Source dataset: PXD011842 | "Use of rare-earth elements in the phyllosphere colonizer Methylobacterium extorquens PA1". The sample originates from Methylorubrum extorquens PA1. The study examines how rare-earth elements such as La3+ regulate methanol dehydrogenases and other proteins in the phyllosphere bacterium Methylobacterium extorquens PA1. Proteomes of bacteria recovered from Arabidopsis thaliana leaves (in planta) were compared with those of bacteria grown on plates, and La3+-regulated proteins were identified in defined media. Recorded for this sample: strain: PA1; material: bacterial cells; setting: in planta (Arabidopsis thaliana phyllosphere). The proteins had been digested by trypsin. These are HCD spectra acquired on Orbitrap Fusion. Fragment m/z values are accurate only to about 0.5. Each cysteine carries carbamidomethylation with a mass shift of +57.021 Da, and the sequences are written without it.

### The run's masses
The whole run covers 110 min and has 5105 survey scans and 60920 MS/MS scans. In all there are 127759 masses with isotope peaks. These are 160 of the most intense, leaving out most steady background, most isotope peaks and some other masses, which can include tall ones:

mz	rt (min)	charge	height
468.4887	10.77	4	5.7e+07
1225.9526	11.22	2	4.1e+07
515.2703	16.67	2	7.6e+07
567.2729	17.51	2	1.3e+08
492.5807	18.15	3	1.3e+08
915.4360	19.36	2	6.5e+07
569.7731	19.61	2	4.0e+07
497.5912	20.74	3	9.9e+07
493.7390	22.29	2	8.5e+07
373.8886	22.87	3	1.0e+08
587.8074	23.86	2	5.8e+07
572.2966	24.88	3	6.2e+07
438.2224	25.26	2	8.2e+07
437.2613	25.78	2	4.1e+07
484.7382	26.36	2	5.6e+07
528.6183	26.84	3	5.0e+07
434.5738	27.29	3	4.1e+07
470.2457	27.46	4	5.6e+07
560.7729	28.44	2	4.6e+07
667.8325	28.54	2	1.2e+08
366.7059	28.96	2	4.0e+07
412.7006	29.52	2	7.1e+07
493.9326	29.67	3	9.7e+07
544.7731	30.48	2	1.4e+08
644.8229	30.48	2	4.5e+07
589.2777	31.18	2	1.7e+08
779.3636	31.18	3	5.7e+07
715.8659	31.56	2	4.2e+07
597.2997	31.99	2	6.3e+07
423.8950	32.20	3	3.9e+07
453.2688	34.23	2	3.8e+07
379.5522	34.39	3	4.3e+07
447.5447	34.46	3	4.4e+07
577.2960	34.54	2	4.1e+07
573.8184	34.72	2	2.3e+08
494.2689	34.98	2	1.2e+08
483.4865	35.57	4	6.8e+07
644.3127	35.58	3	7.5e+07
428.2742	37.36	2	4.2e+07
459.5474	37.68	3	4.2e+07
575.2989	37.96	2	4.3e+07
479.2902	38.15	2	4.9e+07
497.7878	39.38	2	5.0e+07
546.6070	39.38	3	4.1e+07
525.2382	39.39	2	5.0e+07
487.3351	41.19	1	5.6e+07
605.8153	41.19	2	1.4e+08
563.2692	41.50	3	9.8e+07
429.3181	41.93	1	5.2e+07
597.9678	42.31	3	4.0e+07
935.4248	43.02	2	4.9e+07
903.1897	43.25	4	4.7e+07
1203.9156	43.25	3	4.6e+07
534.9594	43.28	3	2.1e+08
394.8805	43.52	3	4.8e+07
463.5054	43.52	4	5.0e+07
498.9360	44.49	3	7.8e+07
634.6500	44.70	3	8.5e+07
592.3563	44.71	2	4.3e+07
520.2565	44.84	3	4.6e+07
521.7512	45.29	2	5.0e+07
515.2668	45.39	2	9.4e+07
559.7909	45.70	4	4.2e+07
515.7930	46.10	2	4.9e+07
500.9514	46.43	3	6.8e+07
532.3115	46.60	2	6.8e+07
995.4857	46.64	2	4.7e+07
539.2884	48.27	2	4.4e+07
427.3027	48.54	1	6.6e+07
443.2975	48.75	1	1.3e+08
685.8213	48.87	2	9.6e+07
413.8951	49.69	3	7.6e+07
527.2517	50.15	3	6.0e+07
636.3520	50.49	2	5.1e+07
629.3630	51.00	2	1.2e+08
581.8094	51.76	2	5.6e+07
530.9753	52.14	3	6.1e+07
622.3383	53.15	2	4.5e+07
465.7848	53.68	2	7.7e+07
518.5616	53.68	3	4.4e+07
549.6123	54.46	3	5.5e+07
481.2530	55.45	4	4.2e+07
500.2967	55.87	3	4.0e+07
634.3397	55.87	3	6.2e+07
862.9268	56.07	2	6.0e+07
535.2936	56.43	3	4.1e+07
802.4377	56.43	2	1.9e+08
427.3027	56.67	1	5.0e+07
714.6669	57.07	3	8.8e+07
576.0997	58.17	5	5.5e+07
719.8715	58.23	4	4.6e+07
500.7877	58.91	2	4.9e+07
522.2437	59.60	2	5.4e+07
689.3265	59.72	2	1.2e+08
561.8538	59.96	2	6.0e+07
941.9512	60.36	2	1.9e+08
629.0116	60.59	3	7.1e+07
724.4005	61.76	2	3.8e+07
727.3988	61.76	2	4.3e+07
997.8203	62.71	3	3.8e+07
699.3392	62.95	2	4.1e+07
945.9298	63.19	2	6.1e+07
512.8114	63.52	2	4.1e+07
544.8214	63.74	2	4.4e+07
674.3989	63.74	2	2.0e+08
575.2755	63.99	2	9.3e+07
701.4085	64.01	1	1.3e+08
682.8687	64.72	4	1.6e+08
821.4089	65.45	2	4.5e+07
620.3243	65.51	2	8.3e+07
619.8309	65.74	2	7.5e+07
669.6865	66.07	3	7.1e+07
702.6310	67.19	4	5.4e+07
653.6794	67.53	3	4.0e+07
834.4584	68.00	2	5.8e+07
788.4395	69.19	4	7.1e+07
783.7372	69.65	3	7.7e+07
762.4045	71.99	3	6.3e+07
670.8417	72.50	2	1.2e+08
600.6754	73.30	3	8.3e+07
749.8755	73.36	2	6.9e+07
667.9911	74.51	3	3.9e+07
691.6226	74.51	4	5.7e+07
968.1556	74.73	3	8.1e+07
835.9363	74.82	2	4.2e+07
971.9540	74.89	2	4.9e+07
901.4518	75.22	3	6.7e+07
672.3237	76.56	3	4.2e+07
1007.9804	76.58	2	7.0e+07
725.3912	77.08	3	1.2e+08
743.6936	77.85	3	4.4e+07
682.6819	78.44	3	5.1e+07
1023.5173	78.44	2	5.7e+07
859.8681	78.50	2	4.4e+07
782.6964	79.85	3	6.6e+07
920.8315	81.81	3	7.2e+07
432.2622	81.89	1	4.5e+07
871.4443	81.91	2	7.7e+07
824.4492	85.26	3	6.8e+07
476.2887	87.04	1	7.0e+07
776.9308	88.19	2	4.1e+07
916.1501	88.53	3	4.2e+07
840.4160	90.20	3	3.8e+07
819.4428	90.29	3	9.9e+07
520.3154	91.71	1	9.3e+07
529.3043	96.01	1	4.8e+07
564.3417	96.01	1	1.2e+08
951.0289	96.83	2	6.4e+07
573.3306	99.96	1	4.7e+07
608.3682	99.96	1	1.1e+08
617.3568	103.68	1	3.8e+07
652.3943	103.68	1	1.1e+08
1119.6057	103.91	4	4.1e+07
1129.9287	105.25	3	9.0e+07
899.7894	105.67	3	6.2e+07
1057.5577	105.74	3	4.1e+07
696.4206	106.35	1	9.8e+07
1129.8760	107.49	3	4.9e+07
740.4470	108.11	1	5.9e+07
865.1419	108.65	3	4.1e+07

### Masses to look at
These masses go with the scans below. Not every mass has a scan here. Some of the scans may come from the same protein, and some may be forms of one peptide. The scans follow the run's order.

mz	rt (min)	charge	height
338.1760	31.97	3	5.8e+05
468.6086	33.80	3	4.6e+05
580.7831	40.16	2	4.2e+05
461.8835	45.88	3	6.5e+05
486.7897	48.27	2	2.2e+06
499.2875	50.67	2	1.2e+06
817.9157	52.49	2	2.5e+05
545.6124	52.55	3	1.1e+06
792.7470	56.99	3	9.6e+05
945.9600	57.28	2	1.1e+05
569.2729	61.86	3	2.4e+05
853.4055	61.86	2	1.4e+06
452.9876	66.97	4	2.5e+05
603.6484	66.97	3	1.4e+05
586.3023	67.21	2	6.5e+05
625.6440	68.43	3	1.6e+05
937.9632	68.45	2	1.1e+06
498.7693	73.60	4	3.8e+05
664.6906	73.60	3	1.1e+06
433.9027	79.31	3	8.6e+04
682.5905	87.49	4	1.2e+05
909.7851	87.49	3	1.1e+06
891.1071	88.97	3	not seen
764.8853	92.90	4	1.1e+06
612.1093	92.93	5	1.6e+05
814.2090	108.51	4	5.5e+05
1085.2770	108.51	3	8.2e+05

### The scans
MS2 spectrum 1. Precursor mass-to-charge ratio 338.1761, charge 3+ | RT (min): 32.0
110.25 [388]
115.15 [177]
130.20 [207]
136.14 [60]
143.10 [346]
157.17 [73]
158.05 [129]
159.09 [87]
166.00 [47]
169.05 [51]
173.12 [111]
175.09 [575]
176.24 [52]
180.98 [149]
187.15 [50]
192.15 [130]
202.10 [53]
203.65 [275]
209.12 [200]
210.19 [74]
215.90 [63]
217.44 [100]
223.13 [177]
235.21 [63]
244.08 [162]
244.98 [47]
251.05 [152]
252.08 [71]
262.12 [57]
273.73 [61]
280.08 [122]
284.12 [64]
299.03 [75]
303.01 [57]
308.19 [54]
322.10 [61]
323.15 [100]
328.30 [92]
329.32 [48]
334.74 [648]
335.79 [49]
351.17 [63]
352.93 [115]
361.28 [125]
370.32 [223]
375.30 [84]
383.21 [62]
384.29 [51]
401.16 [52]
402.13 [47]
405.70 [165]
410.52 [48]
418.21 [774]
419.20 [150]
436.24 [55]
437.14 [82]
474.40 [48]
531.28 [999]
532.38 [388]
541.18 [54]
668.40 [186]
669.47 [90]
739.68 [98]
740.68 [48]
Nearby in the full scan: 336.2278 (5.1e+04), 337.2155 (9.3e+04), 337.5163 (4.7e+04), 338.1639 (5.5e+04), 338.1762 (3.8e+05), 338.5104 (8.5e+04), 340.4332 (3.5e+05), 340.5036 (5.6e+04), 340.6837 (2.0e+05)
Ranked matches:
1. MAAAHLGWR, probability 0.99
Protein: Shikimate kinase (aroK, A0A2N9ASR7, Methylorubrum extorquens)
Interpreted peaks: 110.25: Imm-H | 158.05: y1-NH3 | 159.09: Imm-W | 173.12: b4++ | 175.09: y1 | 334.74: y5++ | 361.28: y2 | 370.32: y6++ | 401.16: y3-NH3 | 405.70: y7++ | 418.21: y3 | 419.20: y3 M+1 | 531.28: y4 | 532.38: y4 M+1 | 668.40: y5 | 669.47: y5 M+1

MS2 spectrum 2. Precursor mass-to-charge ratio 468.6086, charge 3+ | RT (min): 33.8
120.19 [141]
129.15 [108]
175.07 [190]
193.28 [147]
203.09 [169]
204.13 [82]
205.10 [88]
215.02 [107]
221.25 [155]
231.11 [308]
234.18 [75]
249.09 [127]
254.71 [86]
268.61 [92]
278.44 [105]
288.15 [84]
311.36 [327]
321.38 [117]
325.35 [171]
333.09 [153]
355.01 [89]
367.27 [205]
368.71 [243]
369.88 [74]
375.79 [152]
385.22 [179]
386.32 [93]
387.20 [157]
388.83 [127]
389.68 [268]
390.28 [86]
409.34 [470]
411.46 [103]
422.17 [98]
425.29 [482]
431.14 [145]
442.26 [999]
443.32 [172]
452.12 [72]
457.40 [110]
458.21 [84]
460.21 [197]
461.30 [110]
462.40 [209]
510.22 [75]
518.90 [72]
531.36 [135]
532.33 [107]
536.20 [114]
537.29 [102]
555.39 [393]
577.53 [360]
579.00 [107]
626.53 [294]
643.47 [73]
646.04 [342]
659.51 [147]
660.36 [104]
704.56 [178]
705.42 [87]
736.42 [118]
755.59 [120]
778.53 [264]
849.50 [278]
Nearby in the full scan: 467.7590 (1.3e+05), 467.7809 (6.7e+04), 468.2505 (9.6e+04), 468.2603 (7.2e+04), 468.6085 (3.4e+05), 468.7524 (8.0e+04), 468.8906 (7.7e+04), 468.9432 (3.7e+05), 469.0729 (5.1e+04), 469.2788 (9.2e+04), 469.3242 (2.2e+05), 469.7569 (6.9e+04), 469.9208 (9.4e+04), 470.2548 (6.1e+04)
Ranked matches:
1. LHREIEALGPIR, probability 0.99
Protein: DUF4336 domain-containing protein (TK0001_1299, A0A2N9AKL0, Methylorubrum extorquens)
Interpreted peaks: 175.07: y1 | 193.28: y3++ | 234.18: b2-NH3 | 288.15: y2 | 325.35: b5++ | 385.22: y3 | 389.68: b6++ | 425.29: b7++ | 442.26: y4 | 443.32: y4 M+1 | 510.22: b9++ | 536.20: b4 | 555.39: y5 | 577.53: y10++ | 626.53: y6 | 646.04: y11++ | 755.59: y7 | 778.53: b6 | 849.50: b7

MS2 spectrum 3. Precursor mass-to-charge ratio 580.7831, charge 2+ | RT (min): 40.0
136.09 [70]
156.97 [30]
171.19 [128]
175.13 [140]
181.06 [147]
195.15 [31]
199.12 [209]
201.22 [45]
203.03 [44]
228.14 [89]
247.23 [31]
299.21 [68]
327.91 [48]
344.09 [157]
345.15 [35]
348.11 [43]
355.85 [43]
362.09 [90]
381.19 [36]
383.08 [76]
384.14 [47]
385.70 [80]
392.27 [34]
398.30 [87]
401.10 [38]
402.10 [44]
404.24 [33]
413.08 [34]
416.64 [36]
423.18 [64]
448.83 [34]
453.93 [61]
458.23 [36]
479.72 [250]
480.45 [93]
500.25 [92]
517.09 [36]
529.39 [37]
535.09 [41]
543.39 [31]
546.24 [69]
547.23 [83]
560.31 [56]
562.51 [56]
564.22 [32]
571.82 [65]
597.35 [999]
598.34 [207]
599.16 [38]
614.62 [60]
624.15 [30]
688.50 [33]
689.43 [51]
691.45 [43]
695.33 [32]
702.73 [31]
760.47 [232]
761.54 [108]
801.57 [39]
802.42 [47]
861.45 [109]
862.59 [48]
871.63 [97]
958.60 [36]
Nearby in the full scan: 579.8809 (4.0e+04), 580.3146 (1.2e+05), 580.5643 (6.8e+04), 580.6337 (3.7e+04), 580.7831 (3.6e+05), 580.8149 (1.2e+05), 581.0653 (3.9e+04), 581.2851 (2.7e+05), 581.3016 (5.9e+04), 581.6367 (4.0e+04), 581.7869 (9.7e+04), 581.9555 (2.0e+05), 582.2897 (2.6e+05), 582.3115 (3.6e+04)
Ranked matches:
1. SDPTYPPLDR, probability 0.98
Protein: DUF4336 domain-containing protein (TK0001_1299, A0A2N9AKL0, Methylorubrum extorquens)
Interpreted peaks: 136.09: Imm-Y | 175.13: y1 or a2 | 203.03: b2 | 299.21: y5++ | 383.08: b4-H2O | 401.10: b4 | 479.72: y8++ | 500.25: y4 | 546.24: b5-H2O | 564.22: b5 | 571.82: prec-H2O++ | 597.35: y5 | 598.34: y5 M+1 | 760.47: y6 | 761.54: y6 M+1 | 861.45: y7 | 862.59: y7 M+1 | 958.60: y8

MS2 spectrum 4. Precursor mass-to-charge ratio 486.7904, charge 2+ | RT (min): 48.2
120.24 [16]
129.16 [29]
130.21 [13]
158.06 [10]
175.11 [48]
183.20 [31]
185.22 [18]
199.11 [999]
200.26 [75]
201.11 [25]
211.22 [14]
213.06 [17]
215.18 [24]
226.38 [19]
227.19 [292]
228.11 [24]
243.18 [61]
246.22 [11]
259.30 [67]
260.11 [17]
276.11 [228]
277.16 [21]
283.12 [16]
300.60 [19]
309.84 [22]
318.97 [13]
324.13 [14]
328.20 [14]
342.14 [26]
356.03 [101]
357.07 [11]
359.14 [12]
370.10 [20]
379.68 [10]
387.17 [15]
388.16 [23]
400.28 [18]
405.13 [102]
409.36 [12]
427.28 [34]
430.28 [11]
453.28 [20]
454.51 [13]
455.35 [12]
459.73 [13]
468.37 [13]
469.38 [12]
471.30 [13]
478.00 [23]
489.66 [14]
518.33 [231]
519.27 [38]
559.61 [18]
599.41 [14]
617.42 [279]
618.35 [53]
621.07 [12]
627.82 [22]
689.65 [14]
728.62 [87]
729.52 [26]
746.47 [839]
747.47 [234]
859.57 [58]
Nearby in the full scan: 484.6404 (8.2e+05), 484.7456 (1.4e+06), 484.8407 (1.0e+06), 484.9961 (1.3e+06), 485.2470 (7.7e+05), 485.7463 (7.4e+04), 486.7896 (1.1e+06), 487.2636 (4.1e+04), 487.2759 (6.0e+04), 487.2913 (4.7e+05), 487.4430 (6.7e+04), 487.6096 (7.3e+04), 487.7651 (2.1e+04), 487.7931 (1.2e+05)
Ranked matches:
1. LIEVIETR, probability 0.99
Protein: Shikimate kinase (aroK, A0A2N9ASR7, Methylorubrum extorquens)
Interpreted peaks: 175.11: y1 | 199.11: a2 | 227.19: b2 | 259.30: y2-NH3 | 276.11: y2 | 356.03: b3 | 357.07: b3 M+1 | 388.16: y3-NH3 | 405.13: y3 | 427.28: a4 | 478.00: prec-H2O++ | 518.33: y4 | 519.27: y4 M+1 | 617.42: y5 | 618.35: y5 M+1 | 746.47: y6 | 747.47: y6 M+1 | 859.57: y7

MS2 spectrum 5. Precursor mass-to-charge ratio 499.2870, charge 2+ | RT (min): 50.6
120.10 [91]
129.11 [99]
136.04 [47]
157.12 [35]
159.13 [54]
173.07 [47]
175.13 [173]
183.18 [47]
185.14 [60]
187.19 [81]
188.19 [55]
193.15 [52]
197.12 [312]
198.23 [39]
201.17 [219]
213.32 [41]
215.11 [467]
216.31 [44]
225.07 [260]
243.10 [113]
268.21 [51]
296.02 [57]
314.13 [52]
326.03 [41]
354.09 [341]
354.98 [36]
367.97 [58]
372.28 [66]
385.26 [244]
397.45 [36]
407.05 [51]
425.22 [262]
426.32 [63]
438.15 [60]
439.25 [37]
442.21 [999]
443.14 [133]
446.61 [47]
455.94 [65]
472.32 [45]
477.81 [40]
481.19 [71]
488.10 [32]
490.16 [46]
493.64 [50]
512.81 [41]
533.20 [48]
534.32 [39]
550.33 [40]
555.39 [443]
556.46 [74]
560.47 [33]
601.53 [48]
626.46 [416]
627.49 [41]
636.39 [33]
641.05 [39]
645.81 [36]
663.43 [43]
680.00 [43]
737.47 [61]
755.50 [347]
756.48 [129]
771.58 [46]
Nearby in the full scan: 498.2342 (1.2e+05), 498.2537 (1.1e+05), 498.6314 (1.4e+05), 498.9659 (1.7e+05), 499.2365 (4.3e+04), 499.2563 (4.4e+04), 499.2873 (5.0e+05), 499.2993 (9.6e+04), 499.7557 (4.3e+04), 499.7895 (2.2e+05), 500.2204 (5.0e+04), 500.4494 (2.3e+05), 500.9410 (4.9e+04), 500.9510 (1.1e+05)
Against scan 2, the neutral mass is about 406.24 Da lighter. The peaks in common include scan 2's y1, y3, y4, y5, y6 and y7. Shifted by that mass: that scan's b6 to 372.28 (b3 here).
Ranked matches:
1. EIEALGPIR, probability 0.99
Protein: DUF4336 domain-containing protein (TK0001_1299, A0A2N9AKL0, Methylorubrum extorquens)
Interpreted peaks: 157.12: y1-H2O | 175.13: y1 | 215.11: a2 | 225.07: b2-H2O | 243.10: b2 | 354.09: b3-H2O | 354.98: b3-H2O M+1 | 372.28: b3 | 385.26: y3 | 425.22: b4-H2O or y4-NH3 | 442.21: y4 | 555.39: y5 | 626.46: y6 | 627.49: y6 M+1 | 737.47: y7-H2O | 755.50: y7 | 756.48: y7 M+1

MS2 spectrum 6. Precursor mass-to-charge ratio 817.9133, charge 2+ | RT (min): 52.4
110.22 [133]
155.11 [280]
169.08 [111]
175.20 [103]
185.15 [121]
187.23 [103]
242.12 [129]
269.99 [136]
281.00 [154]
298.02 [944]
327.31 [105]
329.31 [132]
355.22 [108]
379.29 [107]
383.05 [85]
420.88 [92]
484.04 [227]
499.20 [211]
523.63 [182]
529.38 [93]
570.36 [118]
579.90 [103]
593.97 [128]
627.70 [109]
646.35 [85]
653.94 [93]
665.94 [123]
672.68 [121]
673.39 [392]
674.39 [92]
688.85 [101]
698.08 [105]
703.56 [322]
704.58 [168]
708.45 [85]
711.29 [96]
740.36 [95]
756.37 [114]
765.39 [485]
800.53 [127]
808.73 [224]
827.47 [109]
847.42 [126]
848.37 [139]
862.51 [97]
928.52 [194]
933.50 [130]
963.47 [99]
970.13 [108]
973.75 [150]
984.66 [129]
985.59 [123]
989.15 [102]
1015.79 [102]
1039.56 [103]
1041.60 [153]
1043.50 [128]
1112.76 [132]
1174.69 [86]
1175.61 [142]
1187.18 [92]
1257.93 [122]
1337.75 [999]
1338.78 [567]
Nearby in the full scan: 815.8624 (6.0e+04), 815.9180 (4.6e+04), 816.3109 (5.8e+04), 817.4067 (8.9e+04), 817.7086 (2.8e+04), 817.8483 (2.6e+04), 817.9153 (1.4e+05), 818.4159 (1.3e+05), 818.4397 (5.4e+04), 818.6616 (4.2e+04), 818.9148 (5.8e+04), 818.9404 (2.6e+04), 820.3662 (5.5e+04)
Ranked matches:
1. HCPQALTWAAPNLR, probability 0.99
Protein: DUF4336 domain-containing protein (TK0001_1299, A0A2N9AKL0, Methylorubrum extorquens)
Interpreted peaks: 175.20: y1 | 269.99: a2 | 298.02: b2 | 499.20: y4 | 570.36: y5 | 827.47: y7 | 928.52: y8 | 1041.60: y9 | 1112.76: y10 | 1337.75: y12 | 1338.78: y12 M+1

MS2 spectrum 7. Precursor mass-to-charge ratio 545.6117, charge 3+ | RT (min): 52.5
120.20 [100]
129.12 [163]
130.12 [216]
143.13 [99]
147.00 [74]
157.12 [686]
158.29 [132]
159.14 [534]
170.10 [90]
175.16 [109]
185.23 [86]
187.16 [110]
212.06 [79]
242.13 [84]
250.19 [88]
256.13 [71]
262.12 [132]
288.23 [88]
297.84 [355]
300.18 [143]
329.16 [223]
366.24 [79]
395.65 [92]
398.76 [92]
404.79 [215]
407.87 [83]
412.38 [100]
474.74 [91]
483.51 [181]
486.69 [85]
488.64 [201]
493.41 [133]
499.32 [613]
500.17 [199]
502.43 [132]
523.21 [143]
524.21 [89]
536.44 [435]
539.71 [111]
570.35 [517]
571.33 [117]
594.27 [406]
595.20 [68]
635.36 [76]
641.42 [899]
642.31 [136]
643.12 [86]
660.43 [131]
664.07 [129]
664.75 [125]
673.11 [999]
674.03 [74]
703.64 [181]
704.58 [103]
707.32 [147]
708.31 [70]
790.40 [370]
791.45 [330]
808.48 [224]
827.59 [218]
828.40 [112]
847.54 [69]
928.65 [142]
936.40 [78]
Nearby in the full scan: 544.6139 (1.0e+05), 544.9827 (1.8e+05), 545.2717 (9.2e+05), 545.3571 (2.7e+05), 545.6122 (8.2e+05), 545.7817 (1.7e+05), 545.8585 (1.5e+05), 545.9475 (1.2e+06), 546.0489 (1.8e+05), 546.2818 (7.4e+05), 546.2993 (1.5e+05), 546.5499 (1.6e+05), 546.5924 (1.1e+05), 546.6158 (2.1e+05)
The same neutral mass as scan 6, at another charge and at about the same time. Shared peaks include scan 6's y1, y4, y5, y7 and y8.
Ranked matches:
1. HCPQALTWAAPNLR, probability 0.99
Protein: DUF4336 domain-containing protein (TK0001_1299, A0A2N9AKL0, Methylorubrum extorquens)
Interpreted peaks: 157.12: y1-H2O | 159.14: Imm-W | 175.16: y1 | 250.19: y4++ | 262.12: b4++ | 288.23: y2 | 297.84: b5++ | 404.79: b7++ | 499.32: y4 | 500.17: y4 M+1 | 523.21: b4 | 539.71: prec-H2O+++ | 570.35: y5 | 571.33: y5 M+1 | 594.27: b5 | 595.20: b5 M+1 | 641.42: y6 | 642.31: y6 M+1 | 707.32: b6 | 708.31: b6 M+1 | 790.40: b7-H2O | 808.48: b7 | 827.59: y7 | 828.40: y7 M+1 | 928.65: y8

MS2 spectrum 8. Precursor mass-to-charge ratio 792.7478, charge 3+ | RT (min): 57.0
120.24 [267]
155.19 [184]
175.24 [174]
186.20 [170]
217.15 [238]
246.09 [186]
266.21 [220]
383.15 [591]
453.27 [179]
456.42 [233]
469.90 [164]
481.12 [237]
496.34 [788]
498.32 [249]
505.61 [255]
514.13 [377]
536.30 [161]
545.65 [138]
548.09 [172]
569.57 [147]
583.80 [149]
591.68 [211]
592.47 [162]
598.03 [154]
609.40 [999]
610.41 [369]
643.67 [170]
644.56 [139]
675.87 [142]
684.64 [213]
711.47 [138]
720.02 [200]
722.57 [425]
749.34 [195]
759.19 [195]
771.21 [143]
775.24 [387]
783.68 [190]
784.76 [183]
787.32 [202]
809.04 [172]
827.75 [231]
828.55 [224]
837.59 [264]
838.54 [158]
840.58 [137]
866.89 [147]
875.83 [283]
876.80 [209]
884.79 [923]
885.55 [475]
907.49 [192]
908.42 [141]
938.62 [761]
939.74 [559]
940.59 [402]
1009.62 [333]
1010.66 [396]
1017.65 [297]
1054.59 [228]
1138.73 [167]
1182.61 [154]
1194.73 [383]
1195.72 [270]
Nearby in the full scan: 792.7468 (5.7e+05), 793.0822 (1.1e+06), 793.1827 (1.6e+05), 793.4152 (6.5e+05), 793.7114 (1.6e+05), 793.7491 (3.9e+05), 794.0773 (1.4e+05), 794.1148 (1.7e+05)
Ranked matches:
1. IMVHQPSGGFQGQATDILIHAR, probability 0.99
Protein: ATP-dependent Clp protease proteolytic subunit (clpP, A9W5F5, Methylorubrum extorquens)
Interpreted peaks: 120.24: Imm-F | 175.24: y1 | 217.15: a2 | 246.09: y2 | 383.15: y3 | 453.27: a4 | 469.90: y8++ | 496.34: y4 | 569.57: y10++ | 598.03: y11++ | 609.40: y5 or b5 | 684.64: b13++ | 720.02: b14++ | 722.57: y6 | 837.59: y7 | 838.54: y7 M+1 | 884.79: y17++ or b17++ | 907.49: b9 | 908.42: b9 M+1 | 938.62: y8 | 939.74: y8 M+1 | 1009.62: y9 | 1054.59: b10 | 1182.61: b11 | 1194.73: y11 | 1195.72: y11 M+1

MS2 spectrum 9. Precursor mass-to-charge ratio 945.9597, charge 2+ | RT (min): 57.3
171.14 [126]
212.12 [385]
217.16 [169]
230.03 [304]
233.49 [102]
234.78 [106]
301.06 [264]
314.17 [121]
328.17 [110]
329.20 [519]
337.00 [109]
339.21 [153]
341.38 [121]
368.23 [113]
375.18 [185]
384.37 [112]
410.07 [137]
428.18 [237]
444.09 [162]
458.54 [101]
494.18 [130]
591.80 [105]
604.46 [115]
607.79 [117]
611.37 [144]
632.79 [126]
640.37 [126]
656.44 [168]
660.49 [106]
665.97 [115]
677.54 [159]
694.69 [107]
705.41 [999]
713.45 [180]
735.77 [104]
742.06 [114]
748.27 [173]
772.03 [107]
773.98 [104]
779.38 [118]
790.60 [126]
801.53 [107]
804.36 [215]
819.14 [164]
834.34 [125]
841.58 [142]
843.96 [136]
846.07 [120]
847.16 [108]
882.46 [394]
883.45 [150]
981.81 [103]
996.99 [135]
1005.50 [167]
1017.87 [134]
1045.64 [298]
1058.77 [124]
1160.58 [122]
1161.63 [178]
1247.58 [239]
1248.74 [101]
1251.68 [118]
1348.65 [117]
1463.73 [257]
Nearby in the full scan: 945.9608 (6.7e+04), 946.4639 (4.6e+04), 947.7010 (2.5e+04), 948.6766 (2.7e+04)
Ranked matches:
1. ASAVVDTSDVPVEVM[Oxidation]AER, probability 0.90
Protein: Shikimate kinase (aroK, A0A2N9ASR7, Methylorubrum extorquens)
Interpreted peaks: 212.12: b3-H2O | 230.03: b3 | 301.06: a4 | 329.20: b4 | 375.18: y3 | 428.18: b5 | 713.45: b8-H2O | 1045.64: y9 | 1160.58: y10 | 1247.58: y11 | 1248.74: y11 M+1 | 1348.65: y12 | 1463.73: y13

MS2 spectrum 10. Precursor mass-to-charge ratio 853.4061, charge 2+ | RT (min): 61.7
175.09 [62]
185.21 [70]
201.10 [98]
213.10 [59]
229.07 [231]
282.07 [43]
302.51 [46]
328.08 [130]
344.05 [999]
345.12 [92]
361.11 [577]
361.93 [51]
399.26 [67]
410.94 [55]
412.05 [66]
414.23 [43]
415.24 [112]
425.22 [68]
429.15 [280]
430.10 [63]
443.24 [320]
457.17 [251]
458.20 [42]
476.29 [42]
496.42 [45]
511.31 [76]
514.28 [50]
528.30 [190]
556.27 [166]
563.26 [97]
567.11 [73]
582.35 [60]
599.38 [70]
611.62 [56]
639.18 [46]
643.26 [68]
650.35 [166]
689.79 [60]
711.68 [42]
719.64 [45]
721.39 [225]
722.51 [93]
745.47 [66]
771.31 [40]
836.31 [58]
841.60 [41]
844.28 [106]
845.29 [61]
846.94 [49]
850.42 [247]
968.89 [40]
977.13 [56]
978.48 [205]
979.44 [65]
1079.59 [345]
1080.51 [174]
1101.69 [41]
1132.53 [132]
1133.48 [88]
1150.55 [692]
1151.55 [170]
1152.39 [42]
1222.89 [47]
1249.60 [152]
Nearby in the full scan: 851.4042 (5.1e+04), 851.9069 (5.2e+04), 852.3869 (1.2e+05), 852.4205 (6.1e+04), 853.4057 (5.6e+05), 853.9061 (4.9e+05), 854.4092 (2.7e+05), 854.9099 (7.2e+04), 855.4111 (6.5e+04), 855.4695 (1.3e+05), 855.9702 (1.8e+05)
Ranked matches:
1. LDDLVATQEASSDWR, probability 0.99
Protein: Shikimate kinase (aroK, A0A2N9ASR7, Methylorubrum extorquens)
Interpreted peaks: 175.09: y1 | 201.10: a2 | 229.07: b2 | 344.05: b3 | 361.11: y2 | 361.93: y2 M+1 | 429.15: a4 | 457.17: b4 | 476.29: y3 | 528.30: a5 | 556.27: b5 | 563.26: y4 | 599.38: a6 | 650.35: y5 | 721.39: y6 | 722.51: y6 M+1 | 844.28: prec-H2O++ | 850.42: y7 | 978.48: y8 | 979.44: y8 M+1 | 1079.59: y9 | 1080.51: y9 M+1 | 1132.53: y10-H2O | 1150.55: y10 | 1151.55: y10 M+1 | 1249.60: y11

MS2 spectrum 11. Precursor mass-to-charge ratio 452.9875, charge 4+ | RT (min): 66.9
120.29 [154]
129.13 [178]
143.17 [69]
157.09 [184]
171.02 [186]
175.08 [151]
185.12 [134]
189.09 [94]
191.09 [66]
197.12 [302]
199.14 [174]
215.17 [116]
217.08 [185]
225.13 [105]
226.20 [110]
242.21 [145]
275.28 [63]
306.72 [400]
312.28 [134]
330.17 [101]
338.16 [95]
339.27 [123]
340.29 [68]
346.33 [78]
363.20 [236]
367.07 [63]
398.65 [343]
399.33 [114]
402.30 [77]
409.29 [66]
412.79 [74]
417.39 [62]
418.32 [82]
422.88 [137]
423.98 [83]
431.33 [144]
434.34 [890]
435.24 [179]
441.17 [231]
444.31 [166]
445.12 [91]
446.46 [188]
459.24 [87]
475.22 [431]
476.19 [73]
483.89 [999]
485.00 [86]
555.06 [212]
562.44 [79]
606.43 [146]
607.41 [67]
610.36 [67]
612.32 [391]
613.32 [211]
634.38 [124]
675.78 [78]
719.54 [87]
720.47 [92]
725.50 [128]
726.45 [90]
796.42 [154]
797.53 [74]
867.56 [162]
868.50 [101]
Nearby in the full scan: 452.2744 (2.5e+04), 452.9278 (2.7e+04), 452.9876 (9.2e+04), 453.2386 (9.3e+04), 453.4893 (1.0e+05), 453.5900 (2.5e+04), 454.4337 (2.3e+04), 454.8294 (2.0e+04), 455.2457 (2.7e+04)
Ranked matches:
1. ELSELDGVVAAIHHYR, probability 0.99
Protein: Peptide chain release factor 1 (prfA, A9W1A4, Methylorubrum extorquens)
Interpreted peaks: 157.09: y1-H2O | 175.08: y1 | 215.17: a2 | 225.13: b2-H2O | 306.72: y4++ | 330.17: b3 | 338.16: y2 | 363.20: y5++ | 398.65: y6++ | 434.34: y7++ | 441.17: b4-H2O | 459.24: b4 | 475.22: y3 | 476.19: y3 M+1 | 483.89: y8++ | 610.36: y11-H2O++ | 612.32: y4 | 675.78: y12++ | 725.50: y5 | 796.42: y6 | 797.53: y6 M+1 | 867.56: y7 | 868.50: y7 M+1

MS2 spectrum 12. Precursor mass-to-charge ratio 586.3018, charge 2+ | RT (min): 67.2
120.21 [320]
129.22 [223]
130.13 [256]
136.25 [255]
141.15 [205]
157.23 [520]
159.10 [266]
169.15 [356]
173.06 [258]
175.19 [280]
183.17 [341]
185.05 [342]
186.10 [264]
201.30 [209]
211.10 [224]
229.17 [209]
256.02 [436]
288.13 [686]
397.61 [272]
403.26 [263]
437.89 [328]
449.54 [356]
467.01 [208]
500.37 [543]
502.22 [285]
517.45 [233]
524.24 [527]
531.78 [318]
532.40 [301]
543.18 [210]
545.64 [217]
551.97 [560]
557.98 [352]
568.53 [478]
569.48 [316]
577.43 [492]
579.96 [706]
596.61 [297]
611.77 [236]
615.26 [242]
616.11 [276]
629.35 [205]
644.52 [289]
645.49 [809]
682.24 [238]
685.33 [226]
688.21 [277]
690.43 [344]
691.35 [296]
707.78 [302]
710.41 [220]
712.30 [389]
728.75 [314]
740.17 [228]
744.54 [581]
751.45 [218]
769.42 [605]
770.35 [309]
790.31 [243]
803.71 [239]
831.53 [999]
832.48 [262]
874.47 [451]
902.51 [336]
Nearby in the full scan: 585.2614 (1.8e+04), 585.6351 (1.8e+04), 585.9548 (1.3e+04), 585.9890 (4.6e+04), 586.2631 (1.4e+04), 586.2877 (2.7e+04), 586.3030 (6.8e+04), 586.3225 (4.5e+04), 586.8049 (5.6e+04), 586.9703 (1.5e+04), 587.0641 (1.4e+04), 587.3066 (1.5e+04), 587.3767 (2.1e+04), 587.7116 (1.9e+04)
Ranked matches:
1. GDPASVLEDLR, probability 0.99
Protein: Shikimate kinase (aroK, A0A2N9ASR7, Methylorubrum extorquens)
Interpreted peaks: 157.23: y1-H2O | 173.06: b2 | 175.19: y1 | 288.13: y2 | 403.26: y3 | 500.37: y9++ | 532.40: y4 | 557.98: y10++ | 577.43: prec-H2O++ | 645.49: y5 | 744.54: y6 | 751.45: b8-H2O | 769.42: b8 | 770.35: b8 M+1 | 831.53: y7 | 832.48: y7 M+1 | 902.51: y8

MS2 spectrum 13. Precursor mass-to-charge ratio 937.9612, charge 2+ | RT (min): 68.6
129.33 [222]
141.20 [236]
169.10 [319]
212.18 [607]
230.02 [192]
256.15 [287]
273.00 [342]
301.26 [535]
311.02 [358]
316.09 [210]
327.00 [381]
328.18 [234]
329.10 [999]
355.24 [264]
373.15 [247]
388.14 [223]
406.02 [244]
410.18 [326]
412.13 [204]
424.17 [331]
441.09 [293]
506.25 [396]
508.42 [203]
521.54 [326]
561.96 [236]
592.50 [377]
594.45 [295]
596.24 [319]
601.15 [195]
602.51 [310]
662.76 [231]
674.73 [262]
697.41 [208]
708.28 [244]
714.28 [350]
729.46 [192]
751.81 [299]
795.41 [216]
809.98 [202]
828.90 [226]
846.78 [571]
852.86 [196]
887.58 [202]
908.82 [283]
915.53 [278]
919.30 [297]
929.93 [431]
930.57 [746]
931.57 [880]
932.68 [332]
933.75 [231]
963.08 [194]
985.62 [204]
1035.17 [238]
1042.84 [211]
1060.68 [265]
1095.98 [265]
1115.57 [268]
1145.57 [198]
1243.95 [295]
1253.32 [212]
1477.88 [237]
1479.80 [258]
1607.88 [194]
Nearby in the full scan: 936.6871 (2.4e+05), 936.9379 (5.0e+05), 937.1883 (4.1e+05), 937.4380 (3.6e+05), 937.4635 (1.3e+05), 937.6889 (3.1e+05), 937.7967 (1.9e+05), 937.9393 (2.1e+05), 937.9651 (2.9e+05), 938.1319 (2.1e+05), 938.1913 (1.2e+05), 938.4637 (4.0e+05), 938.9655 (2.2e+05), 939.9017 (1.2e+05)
Ranked matches:
1. ASAVVDTSDVPVEVMAER, probability 0.90
Protein: Shikimate kinase (aroK, A0A2N9ASR7, Methylorubrum extorquens)
Interpreted peaks: 141.20: b2-H2O | 212.18: b3-H2O | 230.02: b3 | 301.26: a4 | 329.10: b4 | 410.18: b5-H2O | 506.25: y4 | 929.93: prec-NH3++ | 930.57: y8

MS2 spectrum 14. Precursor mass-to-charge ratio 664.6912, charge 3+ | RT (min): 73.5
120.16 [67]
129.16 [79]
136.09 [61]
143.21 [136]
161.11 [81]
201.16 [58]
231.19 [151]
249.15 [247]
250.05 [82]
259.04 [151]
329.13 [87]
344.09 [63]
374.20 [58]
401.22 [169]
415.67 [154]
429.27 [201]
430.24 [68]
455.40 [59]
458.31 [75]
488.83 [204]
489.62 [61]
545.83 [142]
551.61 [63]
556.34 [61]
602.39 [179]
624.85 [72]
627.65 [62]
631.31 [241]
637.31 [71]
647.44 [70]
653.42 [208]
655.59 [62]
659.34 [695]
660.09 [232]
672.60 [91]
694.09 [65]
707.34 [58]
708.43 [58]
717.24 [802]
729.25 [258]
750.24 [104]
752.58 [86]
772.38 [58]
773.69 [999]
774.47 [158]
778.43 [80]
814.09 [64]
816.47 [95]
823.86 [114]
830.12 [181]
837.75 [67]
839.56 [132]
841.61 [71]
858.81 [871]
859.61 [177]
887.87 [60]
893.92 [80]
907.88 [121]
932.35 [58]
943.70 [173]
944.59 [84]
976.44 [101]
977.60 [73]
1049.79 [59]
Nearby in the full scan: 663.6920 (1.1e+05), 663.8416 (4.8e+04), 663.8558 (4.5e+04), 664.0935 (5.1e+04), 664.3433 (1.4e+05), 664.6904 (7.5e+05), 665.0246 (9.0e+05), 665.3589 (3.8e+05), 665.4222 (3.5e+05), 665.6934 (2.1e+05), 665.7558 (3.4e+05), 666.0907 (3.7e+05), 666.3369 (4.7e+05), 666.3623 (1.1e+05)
Ranked matches:
1. EFGLIDDILHKRPEPAAA, probability 0.99
Protein: ATP-dependent Clp protease proteolytic subunit (clpP, A9W5F5, Methylorubrum extorquens)
Interpreted peaks: 120.16: Imm-F | 161.11: y2 | 249.15: a2 | 259.04: b2-H2O | 329.13: y4 | 429.27: b4-H2O | 430.24: b4-H2O M+1 | 458.31: y5 | 488.83: y9++ | 659.34: y12++ | 717.24: y13++ | 772.38: b7-H2O | 773.69: y14++ | 830.12: y15++ | 839.56: y8 | 858.81: y16++ | 932.35: y17++ | 976.44: y9 | 977.60: y9 M+1

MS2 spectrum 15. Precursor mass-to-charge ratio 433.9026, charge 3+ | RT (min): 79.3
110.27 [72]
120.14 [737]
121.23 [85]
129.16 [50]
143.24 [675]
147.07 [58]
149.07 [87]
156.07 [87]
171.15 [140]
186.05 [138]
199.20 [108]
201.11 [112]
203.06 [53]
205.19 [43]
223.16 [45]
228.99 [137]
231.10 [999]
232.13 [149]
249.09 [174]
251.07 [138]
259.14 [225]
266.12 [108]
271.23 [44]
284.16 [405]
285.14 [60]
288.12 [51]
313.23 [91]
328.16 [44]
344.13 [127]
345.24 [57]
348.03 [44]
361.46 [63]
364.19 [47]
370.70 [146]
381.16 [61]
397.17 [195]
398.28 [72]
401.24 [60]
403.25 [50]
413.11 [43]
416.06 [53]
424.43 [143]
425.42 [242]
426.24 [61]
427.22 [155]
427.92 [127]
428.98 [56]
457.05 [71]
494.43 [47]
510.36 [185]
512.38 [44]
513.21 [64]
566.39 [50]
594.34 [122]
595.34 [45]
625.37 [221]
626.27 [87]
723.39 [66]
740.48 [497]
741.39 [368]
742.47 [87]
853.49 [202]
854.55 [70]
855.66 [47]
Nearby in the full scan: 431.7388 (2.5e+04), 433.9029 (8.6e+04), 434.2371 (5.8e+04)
Relative to scan 14, the neutral mass is about 692.37 Da lighter. Shifted by that mass, divided by the ion's charge: that scan's y8 to 147.07 (y1 here), y9 to 284.16 (y2 here), y12++ to 313.23 (y5++ here), y13++ to 370.70 (y6++ here), y14++ to 427.22 (y7++ here).
Ranked matches:
1. EFGLIDDILHK, probability 0.99
Protein: ATP-dependent Clp protease proteolytic subunit (clpP, A9W5F5, Methylorubrum extorquens)
Interpreted peaks: 120.14: Imm-F | 129.16: y1-H2O | 147.07: y1 | 199.20: y3++ | 249.09: a2 | 259.14: b2-H2O | 266.12: y2-H2O | 284.16: y2 | 313.23: y5++ | 370.70: y6++ | 397.17: y3 | 398.28: y3 M+1 | 427.22: y7++ | 510.36: y4 | 512.38: y9++ | 625.37: y5 | 626.27: y5 M+1 | 723.39: y6-NH3 | 740.48: y6 | 853.49: y7 | 854.55: y7 M+1

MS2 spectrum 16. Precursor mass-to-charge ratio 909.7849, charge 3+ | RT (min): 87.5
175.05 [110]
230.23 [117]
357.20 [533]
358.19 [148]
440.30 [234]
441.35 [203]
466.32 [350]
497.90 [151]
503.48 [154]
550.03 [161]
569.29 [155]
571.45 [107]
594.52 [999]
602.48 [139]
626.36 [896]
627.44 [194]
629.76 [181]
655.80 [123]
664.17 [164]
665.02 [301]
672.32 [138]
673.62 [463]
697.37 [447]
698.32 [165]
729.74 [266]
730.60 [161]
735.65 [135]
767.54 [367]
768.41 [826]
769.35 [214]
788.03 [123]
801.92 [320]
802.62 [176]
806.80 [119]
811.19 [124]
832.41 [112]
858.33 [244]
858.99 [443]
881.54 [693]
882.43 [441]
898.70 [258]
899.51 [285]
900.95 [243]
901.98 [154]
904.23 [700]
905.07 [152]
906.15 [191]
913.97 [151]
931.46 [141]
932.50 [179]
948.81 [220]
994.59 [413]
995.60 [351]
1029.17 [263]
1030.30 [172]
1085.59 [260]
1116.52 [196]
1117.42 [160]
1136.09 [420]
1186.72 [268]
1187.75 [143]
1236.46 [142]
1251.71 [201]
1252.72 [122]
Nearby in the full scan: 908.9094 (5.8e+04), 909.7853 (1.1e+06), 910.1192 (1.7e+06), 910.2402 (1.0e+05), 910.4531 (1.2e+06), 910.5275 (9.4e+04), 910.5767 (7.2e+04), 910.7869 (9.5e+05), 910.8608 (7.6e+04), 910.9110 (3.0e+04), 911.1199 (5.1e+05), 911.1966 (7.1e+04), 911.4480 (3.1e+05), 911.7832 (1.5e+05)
Ranked matches:
1. CPVTTLCVGQAASMGSLLLAAGEAGHR, probability 0.98
Protein: ATP-dependent Clp protease proteolytic subunit (clpP, A9W5F5, Methylorubrum extorquens)
Interpreted peaks: 175.05: y1 | 357.20: b3 | 358.19: b3 M+1 | 440.30: y4 | 466.32: b8++ | 497.90: y10++ | 569.29: y5 | 626.36: y6 | 627.44: y6 M+1 | 672.32: b6 | 673.62: b13++ | 697.37: y7 | 698.32: y7 M+1 | 735.65: y15++ | 767.54: b15++ | 768.41: y8 | 769.35: y8 M+1 | 801.92: b16-H2O++ | 806.80: y17++ | 811.19: b16++ | 832.41: b7 | 881.54: y9 | 882.43: y9 M+1 | 931.46: b8 | 948.81: y20++ | 994.59: y10 | 1116.52: b10 | 1117.42: b10 M+1 | 1251.71: y13 | 1252.72: y13 M+1

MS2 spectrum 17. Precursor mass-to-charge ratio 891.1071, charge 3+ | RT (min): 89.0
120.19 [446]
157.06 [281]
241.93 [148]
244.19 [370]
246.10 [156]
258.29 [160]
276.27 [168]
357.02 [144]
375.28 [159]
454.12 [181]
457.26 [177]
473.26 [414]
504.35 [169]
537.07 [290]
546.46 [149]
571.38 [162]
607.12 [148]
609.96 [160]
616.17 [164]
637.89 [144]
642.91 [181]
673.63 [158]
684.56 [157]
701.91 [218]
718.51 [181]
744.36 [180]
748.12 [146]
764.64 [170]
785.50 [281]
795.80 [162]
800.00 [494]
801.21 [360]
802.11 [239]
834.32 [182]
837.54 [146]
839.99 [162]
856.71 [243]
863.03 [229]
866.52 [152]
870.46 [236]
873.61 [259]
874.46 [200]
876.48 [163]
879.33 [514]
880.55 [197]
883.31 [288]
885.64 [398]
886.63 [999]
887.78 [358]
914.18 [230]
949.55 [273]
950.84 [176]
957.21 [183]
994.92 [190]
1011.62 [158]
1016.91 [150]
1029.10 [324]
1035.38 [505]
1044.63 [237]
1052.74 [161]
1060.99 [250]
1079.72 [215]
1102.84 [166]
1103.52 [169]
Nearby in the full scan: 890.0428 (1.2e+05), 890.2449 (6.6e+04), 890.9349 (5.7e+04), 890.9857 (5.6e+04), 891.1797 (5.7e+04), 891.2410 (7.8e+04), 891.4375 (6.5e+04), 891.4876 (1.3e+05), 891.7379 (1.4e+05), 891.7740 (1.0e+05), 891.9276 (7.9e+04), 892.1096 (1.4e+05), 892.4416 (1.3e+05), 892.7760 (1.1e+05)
Ranked matches: unassigned

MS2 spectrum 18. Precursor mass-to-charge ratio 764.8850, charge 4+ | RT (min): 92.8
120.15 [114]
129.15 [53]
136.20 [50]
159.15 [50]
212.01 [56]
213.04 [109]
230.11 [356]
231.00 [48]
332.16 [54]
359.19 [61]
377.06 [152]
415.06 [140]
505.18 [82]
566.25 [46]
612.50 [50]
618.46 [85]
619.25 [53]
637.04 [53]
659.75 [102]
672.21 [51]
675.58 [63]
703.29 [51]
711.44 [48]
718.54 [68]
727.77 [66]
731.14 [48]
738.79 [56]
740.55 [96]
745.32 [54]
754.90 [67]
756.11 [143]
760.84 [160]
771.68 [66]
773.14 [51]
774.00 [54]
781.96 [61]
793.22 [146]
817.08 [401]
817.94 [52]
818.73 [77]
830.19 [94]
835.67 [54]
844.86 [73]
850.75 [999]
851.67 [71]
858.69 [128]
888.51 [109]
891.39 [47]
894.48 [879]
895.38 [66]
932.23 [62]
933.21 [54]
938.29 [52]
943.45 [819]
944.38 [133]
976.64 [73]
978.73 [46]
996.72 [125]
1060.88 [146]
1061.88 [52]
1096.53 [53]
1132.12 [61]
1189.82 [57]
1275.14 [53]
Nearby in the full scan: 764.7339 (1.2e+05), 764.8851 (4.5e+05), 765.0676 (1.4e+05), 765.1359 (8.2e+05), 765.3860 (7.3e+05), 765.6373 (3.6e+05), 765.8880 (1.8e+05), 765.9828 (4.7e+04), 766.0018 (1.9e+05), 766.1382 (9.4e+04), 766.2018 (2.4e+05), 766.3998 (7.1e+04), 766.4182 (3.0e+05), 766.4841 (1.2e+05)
Against scan 14, this peptide measures about 1064.46 Da heavier. The peaks in common include that scan's y9, y12++, y15++, y16++ and y17++.
Ranked matches:
1. DNFMTADAAKEFGLIDDILHKRPEPAAA, probability 0.99
Protein: ATP-dependent Clp protease proteolytic subunit (clpP, A9W5F5, Methylorubrum extorquens)
Interpreted peaks: 120.15: Imm-F | 212.01: b2-H2O | 213.04: b2-NH3 | 230.11: b2 | 359.19: b3-H2O | 377.06: b3 | 659.75: y12++ | 711.44: y7 | 756.11: b14++ | 760.84: prec-H2O++++ | 793.22: y22+++ | 817.08: y23+++ | 830.19: y15++ | 850.75: y24+++ | 858.69: y16++ | 888.51: y25-H2O+++ or y25-NH3+++ | 894.48: y25+++ | 932.23: y17++ | 943.45: y26+++ | 976.64: y9 | 996.72: y18++ | 1060.88: y19++ | 1275.14: y24++

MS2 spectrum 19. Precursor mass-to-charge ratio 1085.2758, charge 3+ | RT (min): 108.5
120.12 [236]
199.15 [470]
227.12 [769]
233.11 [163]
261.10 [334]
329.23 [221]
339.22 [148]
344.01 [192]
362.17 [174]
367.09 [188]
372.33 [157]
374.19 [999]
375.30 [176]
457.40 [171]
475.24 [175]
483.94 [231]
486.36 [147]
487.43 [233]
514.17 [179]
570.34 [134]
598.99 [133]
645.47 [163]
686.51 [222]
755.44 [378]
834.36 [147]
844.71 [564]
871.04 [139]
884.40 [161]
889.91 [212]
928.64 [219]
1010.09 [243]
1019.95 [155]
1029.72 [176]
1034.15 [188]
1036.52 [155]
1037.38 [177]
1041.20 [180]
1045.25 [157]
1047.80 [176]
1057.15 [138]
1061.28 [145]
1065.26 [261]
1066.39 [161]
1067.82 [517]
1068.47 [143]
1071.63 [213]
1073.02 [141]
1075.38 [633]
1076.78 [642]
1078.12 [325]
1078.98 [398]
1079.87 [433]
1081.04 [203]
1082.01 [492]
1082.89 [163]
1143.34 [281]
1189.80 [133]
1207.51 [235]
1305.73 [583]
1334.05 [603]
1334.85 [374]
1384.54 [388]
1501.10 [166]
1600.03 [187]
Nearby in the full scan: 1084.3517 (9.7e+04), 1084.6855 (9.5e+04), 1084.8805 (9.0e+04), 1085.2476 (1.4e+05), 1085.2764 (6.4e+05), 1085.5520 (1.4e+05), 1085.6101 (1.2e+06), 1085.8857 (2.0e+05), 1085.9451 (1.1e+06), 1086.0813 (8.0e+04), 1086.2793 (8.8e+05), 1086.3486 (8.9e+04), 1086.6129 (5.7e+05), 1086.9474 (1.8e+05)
Ranked matches:
1. IIFLTGPVEDQGASLIVAQLLFLEAENPKK, probability 0.90
Protein: ATP-dependent Clp protease proteolytic subunit (clpP, A9W5F5, Methylorubrum extorquens)
Interpreted peaks: 120.12: Imm-F | 199.15: a2 | 227.12: b2 | 372.33: y3 | 374.19: b3 | 375.30: b3 M+1 | 486.36: y4 | 487.43: b4 | 570.34: b5-H2O | 645.47: b6 | 686.51: y6 | 928.64: y8 | 1010.09: y28+++ | 1047.80: y29+++ | 1075.38: y9 | 1207.51: y22++ | 1334.05: y25++ | 1384.54: y26++ or b26++ | 1600.03: y14

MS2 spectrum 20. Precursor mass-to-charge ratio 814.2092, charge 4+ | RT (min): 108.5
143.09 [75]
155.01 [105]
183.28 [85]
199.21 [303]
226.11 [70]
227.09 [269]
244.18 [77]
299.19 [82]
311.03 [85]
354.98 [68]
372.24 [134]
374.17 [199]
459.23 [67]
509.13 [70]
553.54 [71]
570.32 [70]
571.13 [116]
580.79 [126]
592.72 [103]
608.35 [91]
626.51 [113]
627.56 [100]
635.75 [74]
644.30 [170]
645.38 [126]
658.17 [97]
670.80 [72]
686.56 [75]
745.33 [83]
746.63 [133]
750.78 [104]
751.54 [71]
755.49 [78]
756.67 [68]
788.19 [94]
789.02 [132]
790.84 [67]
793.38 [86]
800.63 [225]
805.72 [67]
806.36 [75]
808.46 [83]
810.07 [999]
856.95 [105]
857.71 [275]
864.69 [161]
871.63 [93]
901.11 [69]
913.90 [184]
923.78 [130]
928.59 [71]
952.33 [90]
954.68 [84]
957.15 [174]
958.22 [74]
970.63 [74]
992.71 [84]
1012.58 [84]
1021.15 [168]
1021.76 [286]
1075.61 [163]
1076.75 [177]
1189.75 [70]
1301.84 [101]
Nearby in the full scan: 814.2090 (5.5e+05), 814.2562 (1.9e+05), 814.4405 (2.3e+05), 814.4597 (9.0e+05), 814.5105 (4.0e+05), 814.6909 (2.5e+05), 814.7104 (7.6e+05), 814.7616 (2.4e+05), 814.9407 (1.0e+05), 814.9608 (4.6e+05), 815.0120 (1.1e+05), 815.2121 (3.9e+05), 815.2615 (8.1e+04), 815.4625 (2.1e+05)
Same neutral mass as scan 19, at another charge and at about the same time. Shared peaks include scan 19's b2, b3, y3, y6, y8 and y9.
Ranked matches:
1. IIFLTGPVEDQGASLIVAQLLFLEAENPKK, probability 0.99
Protein: ATP-dependent Clp protease proteolytic subunit (clpP, A9W5F5, Methylorubrum extorquens)
Interpreted peaks: 199.21: a2 | 227.09: b2 | 372.24: y3 | 374.17: b3 | 459.23: a4 | 570.32: b5-H2O | 686.56: y6 | 800.63: y14++ | 810.07: prec-H2O++++ | 856.95: y15++ | 913.90: y16++ | 928.59: y8 | 957.15: y17++ | 970.63: b9 | 992.71: y18++ | 1021.15: y19++ | 1075.61: y9 | 1301.84: y11

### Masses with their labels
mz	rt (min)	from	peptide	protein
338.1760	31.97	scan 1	MAAAHLGWR	aroK
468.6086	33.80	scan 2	LHREIEALGPIR	DUF4336 domain-containing protein (A0A2N9AKL0)
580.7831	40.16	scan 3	SDPTYPPLDR	DUF4336 domain-containing protein (A0A2N9AKL0)
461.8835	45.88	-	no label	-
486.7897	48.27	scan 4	LIEVIETR	aroK
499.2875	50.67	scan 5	EIEALGPIR	DUF4336 domain-containing protein (A0A2N9AKL0)
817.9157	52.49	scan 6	HCPQALTWAAPNLR	DUF4336 domain-containing protein (A0A2N9AKL0)
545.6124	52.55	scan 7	HCPQALTWAAPNLR	DUF4336 domain-containing protein (A0A2N9AKL0)
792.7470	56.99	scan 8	IMVHQPSGGFQGQATDILIHAR	clpP
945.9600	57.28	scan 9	ASAVVDTSDVPVEVM[Oxidation]AER	aroK
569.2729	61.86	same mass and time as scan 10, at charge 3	LDDLVATQEASSDWR	aroK
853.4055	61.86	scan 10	LDDLVATQEASSDWR	aroK
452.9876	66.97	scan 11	ELSELDGVVAAIHHYR	prfA
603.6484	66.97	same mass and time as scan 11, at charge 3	ELSELDGVVAAIHHYR	prfA
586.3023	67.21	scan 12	GDPASVLEDLR	aroK
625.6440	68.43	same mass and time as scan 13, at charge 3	ASAVVDTSDVPVEVMAER	aroK
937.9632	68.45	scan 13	ASAVVDTSDVPVEVMAER	aroK
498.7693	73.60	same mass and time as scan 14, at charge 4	EFGLIDDILHKRPEPAAA	clpP
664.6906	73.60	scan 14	EFGLIDDILHKRPEPAAA	clpP
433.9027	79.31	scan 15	EFGLIDDILHK	clpP
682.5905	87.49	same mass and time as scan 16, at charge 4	CPVTTLCVGQAASMGSLLLAAGEAGHR	clpP
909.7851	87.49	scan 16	CPVTTLCVGQAASMGSLLLAAGEAGHR	clpP
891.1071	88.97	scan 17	no label	-
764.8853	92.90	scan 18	DNFMTADAAKEFGLIDDILHKRPEPAAA	clpP
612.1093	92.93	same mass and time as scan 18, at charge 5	DNFMTADAAKEFGLIDDILHKRPEPAAA	clpP
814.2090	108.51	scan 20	IIFLTGPVEDQGASLIVAQLLFLEAENPKK	clpP
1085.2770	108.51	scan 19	IIFLTGPVEDQGASLIVAQLLFLEAENPKK	clpP

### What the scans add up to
- Scans 1, 4, 9, 10, 12 and 13: 5 peptides of Shikimate kinase (aroK, A0A2N9ASR7, Methylorubrum extorquens). These scans cover residues 86-100, 152-160, 254-264 and 277-302 of its 315 residues.
- Scans 2, 3, 5, 6 and 7: 4 peptides of DUF4336 domain-containing protein (TK0001_1299, A0A2N9AKL0, Methylorubrum extorquens). These scans cover residues 2-11, 60-71 and 90-103 of its 246 residues.
- Scans 8, 14, 15, 16, 18, 19 and 20: 6 peptides of ATP-dependent Clp protease proteolytic subunit (clpP, A9W5F5, Methylorubrum extorquens). These scans cover residues 38-67, 95-121, 129-150 and 181-208 of its 208 residues.